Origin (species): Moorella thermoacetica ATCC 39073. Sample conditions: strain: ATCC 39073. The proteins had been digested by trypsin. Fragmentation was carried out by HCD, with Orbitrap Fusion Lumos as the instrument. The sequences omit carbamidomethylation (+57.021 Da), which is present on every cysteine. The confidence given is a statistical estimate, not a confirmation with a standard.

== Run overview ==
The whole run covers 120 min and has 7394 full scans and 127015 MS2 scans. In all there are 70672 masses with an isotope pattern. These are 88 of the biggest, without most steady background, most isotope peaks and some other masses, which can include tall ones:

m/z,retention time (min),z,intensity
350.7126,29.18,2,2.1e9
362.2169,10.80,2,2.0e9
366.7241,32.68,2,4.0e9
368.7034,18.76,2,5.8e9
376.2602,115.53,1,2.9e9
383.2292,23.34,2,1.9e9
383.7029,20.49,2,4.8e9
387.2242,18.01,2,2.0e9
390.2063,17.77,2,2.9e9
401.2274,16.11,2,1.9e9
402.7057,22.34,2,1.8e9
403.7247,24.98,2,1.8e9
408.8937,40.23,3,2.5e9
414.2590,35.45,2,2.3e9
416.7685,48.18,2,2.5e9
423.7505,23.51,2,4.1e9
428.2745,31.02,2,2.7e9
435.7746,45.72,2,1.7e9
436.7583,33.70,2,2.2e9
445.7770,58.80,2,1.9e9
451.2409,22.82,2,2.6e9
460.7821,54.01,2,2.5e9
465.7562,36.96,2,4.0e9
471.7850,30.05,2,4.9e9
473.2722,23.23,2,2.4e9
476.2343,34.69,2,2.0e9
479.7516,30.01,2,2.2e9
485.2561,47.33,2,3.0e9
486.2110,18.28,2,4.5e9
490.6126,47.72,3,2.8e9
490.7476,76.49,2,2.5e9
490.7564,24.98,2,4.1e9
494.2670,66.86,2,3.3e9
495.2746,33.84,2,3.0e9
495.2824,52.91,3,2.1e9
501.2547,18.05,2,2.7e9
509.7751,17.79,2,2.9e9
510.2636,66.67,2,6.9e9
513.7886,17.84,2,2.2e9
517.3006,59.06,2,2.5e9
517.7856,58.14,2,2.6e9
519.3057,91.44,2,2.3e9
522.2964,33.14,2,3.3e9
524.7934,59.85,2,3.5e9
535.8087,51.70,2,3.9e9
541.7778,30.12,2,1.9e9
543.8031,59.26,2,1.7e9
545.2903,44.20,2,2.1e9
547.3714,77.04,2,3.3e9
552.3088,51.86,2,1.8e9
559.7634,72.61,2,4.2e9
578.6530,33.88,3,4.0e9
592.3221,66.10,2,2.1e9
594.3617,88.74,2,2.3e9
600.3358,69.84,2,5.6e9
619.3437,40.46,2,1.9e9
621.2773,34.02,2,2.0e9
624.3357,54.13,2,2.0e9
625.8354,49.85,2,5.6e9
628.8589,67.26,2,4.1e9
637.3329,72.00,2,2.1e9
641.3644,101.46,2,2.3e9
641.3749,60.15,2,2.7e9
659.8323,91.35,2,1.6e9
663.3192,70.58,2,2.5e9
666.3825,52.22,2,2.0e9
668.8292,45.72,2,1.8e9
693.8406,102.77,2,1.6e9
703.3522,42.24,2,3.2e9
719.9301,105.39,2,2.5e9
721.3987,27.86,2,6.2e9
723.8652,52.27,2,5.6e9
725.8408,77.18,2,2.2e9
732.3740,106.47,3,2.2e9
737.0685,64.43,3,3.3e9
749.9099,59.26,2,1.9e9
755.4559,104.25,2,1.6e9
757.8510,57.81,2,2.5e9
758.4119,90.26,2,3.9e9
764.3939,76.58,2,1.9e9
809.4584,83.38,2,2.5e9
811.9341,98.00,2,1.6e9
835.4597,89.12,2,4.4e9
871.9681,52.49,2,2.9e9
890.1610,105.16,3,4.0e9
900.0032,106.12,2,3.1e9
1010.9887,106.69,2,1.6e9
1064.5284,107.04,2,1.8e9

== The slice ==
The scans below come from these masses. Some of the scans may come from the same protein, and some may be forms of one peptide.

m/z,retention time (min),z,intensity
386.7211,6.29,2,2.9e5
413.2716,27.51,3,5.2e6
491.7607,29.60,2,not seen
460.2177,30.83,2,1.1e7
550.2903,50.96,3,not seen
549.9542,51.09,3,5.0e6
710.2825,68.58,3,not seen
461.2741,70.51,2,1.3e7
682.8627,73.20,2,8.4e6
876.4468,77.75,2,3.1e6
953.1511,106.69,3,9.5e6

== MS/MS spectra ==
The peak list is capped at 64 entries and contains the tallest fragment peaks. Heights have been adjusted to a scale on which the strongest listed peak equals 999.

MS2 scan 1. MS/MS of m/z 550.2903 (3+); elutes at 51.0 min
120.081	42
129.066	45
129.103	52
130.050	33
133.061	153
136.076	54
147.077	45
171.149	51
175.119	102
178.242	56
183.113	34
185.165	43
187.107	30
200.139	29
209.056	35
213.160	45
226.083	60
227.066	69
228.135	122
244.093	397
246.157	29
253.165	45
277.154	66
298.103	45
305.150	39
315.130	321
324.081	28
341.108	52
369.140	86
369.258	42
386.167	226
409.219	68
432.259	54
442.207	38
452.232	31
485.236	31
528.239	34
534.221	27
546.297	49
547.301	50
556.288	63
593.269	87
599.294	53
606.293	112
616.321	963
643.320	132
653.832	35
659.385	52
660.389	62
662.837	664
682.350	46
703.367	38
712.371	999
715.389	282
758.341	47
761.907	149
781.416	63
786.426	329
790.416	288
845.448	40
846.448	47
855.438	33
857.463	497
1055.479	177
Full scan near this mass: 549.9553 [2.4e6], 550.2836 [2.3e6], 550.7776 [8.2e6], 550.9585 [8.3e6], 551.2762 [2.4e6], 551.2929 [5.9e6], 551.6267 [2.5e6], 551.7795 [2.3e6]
Possible identities: {"RGESYPLGENISIGR as its M+1 isotope": "tentative"}
Protein: FHA domain containing protein (Moth_0908, Q2RK14), if the peptide is right
Fragment annotation: {"175.12": "y_1 +R", "432.26": "y_4 +SIG", "659.39": "y_6 +NI", "845.45": "y_8 +GE", "593.27": "b_5", "643.32": "b_12-H2O++", "136.08": "imm(Y)", "660.39": "y_6 M+1", "846.45": "y_8 M+1"}

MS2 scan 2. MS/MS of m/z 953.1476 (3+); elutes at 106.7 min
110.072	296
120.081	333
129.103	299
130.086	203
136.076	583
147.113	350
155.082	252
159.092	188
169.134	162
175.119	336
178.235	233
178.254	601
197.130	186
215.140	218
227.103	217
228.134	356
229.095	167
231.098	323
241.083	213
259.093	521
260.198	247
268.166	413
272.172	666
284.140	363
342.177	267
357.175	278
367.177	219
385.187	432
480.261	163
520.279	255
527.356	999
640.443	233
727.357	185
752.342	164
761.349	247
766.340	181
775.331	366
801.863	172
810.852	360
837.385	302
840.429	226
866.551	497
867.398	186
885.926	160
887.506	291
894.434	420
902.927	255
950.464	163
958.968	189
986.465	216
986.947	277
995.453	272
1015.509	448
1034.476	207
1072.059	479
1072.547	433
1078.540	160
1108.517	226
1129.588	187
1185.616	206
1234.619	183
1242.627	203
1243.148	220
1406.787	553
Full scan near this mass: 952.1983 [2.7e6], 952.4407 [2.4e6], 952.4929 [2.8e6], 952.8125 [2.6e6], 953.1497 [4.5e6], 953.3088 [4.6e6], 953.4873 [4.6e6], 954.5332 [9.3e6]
Possible identities: not identified

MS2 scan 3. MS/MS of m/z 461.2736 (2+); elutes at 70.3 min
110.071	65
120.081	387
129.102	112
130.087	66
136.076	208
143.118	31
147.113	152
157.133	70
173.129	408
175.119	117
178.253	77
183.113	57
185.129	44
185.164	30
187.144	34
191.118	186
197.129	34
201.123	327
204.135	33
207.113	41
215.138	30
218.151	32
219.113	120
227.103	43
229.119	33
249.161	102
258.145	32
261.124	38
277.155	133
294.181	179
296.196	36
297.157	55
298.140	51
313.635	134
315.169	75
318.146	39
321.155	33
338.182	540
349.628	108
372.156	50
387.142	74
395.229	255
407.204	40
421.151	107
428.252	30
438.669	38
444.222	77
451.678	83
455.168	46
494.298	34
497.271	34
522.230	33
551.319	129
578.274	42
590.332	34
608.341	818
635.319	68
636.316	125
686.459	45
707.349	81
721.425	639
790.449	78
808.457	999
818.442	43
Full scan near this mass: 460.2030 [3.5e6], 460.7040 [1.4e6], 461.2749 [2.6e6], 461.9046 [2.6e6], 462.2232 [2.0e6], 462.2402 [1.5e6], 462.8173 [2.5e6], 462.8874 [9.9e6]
Possible identities: {"ISIGGVTFK": "firm"}
Protein: FHA domain containing protein (Moth_0908, Q2RK14)
Fragment annotation: {"147.11": "y_1 +K", "294.18": "y_2 +F", "395.23": "y_3 +T", "494.30": "y_4 +V", "551.32": "y_5 +G", "608.34": "y_6 +G", "721.43": "y_7 +I", "808.46": "y_8 +S", "201.12": "b_2 +IS", "428.25": "b_5 +IGG", "129.10": "y_1-H2O", "130.09": "y_1-NH3", "277.16": "y_2-NH3", "590.33": "y_6-H2O", "790.45": "y_8-H2O", "183.11": "b_2-H2O", "296.20": "b_3-H2O", "173.13": "a_2", "258.15": "int SIG", "315.17": "int SIGG", "120.08": "imm(F)"}

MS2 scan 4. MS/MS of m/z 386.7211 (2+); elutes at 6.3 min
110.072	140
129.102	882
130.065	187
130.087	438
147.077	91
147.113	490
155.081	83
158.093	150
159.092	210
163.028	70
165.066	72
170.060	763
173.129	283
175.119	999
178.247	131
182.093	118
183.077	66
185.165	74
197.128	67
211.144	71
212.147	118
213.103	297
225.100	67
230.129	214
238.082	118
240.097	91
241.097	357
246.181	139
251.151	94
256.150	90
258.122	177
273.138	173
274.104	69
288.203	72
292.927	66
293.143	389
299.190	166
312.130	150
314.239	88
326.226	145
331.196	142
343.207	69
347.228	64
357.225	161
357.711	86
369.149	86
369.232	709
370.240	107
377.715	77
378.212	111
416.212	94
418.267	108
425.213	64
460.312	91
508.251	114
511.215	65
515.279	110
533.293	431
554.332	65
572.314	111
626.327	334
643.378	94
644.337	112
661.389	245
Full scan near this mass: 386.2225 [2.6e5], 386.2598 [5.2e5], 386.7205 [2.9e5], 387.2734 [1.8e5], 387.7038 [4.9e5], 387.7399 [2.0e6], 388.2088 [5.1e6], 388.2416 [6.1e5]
Possible identities: {"SLRPGDK": "firm"}
Protein: FHA domain containing protein (Moth_0908, Q2RK14)
Fragment annotation: {"147.11": "y_1 +K", "416.21": "y_4 +PGD", "572.31": "y_5 +R", "343.21": "y_6++ +L", "357.23": "b_3 +SLR", "256.15": "b_5++ +PG", "626.33": "b_6 +D", "129.10": "y_1-H2O", "130.09": "y_1-NH3", "173.13": "a_2", "377.72": "precursor-H2O++", "378.21": "precursor-NH3++"}

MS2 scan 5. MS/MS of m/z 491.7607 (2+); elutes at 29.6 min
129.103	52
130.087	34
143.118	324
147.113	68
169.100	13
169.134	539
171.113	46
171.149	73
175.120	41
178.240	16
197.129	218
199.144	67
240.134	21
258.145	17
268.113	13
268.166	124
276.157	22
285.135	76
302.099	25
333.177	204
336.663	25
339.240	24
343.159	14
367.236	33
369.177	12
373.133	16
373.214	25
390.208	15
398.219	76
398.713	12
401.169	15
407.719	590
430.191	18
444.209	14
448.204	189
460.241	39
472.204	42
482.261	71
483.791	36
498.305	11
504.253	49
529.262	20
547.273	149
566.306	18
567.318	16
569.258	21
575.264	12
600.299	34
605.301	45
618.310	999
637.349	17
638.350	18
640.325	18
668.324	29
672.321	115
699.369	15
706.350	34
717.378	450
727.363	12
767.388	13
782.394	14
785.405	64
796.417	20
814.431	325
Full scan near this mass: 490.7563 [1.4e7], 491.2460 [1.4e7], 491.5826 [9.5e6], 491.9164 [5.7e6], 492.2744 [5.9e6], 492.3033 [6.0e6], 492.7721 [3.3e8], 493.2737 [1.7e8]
Possible identities: unidentified
Some peaks fit a peptide that may have been co-isolated: FHLPAAETTNNTR, charge 3, m/z 491.25; its peaks: y_1 175.12, b_2 285.14, y_3 390.21, b_3 398.22, y_4 504.25, b_5 566.31, y_5 605.30, b_6 637.35, y_6 706.35

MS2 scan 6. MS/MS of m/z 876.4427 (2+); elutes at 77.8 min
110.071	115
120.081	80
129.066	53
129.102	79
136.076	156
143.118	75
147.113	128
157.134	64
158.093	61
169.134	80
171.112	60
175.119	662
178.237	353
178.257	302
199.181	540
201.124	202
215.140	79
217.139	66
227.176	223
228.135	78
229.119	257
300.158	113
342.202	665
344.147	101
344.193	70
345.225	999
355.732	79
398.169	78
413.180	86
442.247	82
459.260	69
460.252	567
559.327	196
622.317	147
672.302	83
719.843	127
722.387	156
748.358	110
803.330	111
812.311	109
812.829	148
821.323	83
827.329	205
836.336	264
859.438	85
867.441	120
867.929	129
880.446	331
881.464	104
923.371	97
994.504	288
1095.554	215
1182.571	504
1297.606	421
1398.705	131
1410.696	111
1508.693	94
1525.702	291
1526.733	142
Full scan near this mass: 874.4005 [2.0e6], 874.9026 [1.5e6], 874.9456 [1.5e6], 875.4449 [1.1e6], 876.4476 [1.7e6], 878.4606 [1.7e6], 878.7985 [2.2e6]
Possible identities: {"ILDLDSTNGTYVN[+0.9840]GLR": "firm"}
Protein: FHA domain containing protein (Moth_0908, Q2RK14)
Fragment annotation: {"175.12": "y_1 +R", "345.23": "y_3 +GL", "460.25": "y_4 +N[+0.9840]", "559.33": "y_5 +V", "722.39": "y_6 +Y", "880.45": "y_8 +GT", "994.50": "y_9 +N", "1095.55": "y_10 +T", "1182.57": "y_11 +S", "1297.61": "y_12 +D", "1410.70": "y_13 +L", "1525.70": "y_14 +D", "227.18": "b_2 +IL", "342.20": "b_3 +D", "158.09": "y_1-NH3", "1508.69": "y_14-NH3", "199.18": "a_2", "867.44": "precursor-H2O++", "867.93": "precursor-NH3++", "143.12": "int GL-CO", "171.11": "int GL", "201.12": "int LD-CO", "229.12": "int LD", "344.15": "int DLD", "136.08": "imm(Y)"}

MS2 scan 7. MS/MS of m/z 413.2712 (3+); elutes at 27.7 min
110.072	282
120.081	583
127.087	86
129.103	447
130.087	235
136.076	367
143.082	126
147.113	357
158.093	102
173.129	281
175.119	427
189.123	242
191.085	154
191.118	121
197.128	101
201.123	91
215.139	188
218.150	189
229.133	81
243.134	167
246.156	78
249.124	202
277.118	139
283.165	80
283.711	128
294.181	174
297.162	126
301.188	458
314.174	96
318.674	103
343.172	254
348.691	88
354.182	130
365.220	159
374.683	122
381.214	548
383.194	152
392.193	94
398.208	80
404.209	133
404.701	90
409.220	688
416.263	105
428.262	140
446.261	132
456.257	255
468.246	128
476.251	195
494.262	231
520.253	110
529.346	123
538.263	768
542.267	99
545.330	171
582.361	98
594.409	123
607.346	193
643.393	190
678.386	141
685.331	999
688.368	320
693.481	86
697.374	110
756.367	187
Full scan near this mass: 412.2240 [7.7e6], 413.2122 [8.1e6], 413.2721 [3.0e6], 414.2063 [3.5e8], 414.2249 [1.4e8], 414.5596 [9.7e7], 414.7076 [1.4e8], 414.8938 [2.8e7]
Possible identities: {"KRPVLVVLDAK": "good"}
Protein: FHA domain containing protein (Moth_0908, Q2RK14)
Fragment annotation: {"147.11": "y_1 +K", "218.15": "y_2 +A", "446.26": "y_4 +LD", "545.33": "y_5 +V", "594.41": "b_5", "693.48": "b_6 +V", "129.10": "y_1-H2O", "130.09": "y_1-NH3", "201.12": "y_2-NH3"}
Apparently also in the isolation window: AAFEYAR, charge 2, m/z 414.21; its peaks: b_2 143.08, y_1 175.12, y_2 246.16, y_3 409.22, y_4 538.26, y_5 685.33, y_6 756.37

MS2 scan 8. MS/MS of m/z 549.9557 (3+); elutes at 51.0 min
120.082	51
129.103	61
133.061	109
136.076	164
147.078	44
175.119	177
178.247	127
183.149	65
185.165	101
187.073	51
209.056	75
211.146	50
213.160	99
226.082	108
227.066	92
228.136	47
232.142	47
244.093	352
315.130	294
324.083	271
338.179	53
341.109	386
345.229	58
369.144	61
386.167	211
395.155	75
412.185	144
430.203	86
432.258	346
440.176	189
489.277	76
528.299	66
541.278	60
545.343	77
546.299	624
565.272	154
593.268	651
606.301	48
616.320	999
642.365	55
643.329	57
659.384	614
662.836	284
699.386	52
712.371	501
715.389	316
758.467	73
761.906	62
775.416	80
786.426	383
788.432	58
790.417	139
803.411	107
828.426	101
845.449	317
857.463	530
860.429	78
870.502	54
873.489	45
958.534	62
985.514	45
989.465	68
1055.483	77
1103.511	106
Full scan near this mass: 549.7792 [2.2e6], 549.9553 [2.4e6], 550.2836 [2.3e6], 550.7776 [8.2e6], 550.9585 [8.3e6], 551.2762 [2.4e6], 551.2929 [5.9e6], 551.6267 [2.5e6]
Possible identities: {"RGESYPLGENISIGR": "firm"}
Protein: FHA domain containing protein (Moth_0908, Q2RK14)
Fragment annotation: {"175.12": "y_1 +R", "232.14": "y_2 +G", "345.23": "y_3 +I", "432.26": "y_4 +S", "545.34": "y_5 +I", "659.38": "y_6 +N", "788.43": "y_7 +E", "845.45": "y_8 +G", "958.53": "y_9 +L", "528.30": "y_10++ +P", "430.20": "b_4", "593.27": "b_5 +Y", "803.41": "b_7 +PL", "860.43": "b_8 +G", "989.47": "b_9 +E", "1103.51": "b_10 +N", "642.37": "y_6-NH3", "828.43": "y_8-NH3", "565.27": "a_5", "775.42": "a_7", "136.08": "imm(Y)"}

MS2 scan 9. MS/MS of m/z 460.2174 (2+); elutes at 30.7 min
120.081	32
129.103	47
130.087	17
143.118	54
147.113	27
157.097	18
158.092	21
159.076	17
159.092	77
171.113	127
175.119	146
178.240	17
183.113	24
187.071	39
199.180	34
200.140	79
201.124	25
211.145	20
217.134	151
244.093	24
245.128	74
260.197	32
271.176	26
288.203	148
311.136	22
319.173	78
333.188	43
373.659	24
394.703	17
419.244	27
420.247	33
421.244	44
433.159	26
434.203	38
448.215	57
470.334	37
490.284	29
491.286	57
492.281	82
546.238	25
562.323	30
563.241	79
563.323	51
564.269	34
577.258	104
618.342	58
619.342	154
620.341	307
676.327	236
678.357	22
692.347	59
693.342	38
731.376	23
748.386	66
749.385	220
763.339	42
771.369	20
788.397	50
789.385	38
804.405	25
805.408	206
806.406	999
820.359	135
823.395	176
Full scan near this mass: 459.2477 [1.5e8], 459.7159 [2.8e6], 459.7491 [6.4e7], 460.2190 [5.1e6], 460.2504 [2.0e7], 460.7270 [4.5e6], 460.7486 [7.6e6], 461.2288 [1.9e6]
Possible identities: {"VGWEDASR": "firm"}
Protein: FHA domain containing protein (Moth_0908, Q2RK14)
Fragment annotation: {"175.12": "y_1 +R", "333.19": "y_3 +AS", "448.22": "y_4 +D", "577.26": "y_5 +E", "763.34": "y_6 +W", "820.36": "y_7 +G", "157.10": "b_2 +VG", "158.09": "y_1-NH3", "373.66": "y_6-NH3++", "129.10": "a_2", "159.09": "imm(W)"}
Apparently also in the isolation window: IGEGAAMIR, charge 2, m/z 459.25; its peaks: b_2 171.11, y_2 288.20, y_3 419.24, y_4 490.28, y_6 618.34, y_8 804.41

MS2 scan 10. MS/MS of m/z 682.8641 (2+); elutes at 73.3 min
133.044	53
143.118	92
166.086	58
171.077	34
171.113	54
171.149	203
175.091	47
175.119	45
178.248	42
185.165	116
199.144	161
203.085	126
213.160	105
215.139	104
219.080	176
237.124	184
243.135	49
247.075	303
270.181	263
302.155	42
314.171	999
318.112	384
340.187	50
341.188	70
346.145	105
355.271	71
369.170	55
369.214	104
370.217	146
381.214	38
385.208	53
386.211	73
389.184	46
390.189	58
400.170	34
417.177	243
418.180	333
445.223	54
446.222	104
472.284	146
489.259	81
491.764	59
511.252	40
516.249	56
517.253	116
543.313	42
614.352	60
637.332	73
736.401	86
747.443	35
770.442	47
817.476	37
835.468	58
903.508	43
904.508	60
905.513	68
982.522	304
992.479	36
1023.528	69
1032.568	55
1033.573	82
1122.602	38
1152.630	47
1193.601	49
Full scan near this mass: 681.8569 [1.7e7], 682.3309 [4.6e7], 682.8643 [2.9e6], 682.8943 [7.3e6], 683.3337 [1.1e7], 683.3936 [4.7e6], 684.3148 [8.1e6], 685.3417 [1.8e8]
Possible identities: {"EIVGMVVGSGFAAK": "good"}
Protein: DUF458 domain-containing protein (Maut_00057, A0A1D7X6Q8, Neomoorella thermoacetica)
Fragment annotation: {"637.33": "y_7", "736.40": "y_8 +V", "835.47": "y_9 +V", "1023.53": "y_11 +GM", "1122.60": "y_12 +V", "243.14": "b_2 +EI", "381.21": "b_4-H2O", "215.14": "a_2"}
Apparently also in the isolation window: VLGLPDGVAAPEVK, charge 2, m/z 682.89; its peaks: b_2 213.16, b_3 270.18, y_5 543.31, y_6 614.35, y_8 770.44, y_10 982.52, y_12 1152.63

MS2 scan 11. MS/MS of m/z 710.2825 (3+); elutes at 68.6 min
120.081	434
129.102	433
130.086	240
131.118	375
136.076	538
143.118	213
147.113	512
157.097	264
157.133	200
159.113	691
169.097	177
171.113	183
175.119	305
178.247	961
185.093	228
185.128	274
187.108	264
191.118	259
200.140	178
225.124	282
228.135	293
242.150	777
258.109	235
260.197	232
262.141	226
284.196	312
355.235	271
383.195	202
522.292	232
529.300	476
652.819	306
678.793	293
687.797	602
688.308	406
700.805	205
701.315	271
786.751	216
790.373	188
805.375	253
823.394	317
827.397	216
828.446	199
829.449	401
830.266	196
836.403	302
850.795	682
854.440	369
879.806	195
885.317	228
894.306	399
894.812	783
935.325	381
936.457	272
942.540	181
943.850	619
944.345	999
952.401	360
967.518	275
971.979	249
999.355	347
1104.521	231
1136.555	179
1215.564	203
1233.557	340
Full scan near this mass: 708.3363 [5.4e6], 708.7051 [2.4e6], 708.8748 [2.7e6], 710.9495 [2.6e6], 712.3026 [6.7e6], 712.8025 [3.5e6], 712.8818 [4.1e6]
Possible identities: not identified

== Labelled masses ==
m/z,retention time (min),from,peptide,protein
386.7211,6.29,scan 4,SLRPGDK,FHA domain containing protein (Q2RK14)
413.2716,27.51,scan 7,KRPVLVVLDAK,FHA domain containing protein (Q2RK14)
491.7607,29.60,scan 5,no label,-
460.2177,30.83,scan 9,VGWEDASR,FHA domain containing protein (Q2RK14)
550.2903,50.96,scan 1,RGESYPLGENISIGR as its M+1 isotope (only a guess),"FHA domain containing protein (Q2RK14), if the peptide is right"
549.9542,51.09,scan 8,RGESYPLGENISIGR,FHA domain containing protein (Q2RK14)
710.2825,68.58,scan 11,no label,-
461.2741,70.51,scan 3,ISIGGVTFK,FHA domain containing protein (Q2RK14)
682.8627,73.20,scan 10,EIVGMVVGSGFAAK,DUF458 domain-containing protein (A0A1D7X6Q8)
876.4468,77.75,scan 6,ILDLDSTNGTYVN[+0.9840]GLR,FHA domain containing protein (Q2RK14)
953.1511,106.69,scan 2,no label,-

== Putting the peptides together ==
- Scans 3, 4, 6, 7, 8 and 9: 6 peptides of FHA domain containing protein (Moth_0908, Q2RK14). These scans cover residues 48-58, 64-78, 107-122 and 128-151 of its 162 residues. Scan 1 may belong here too.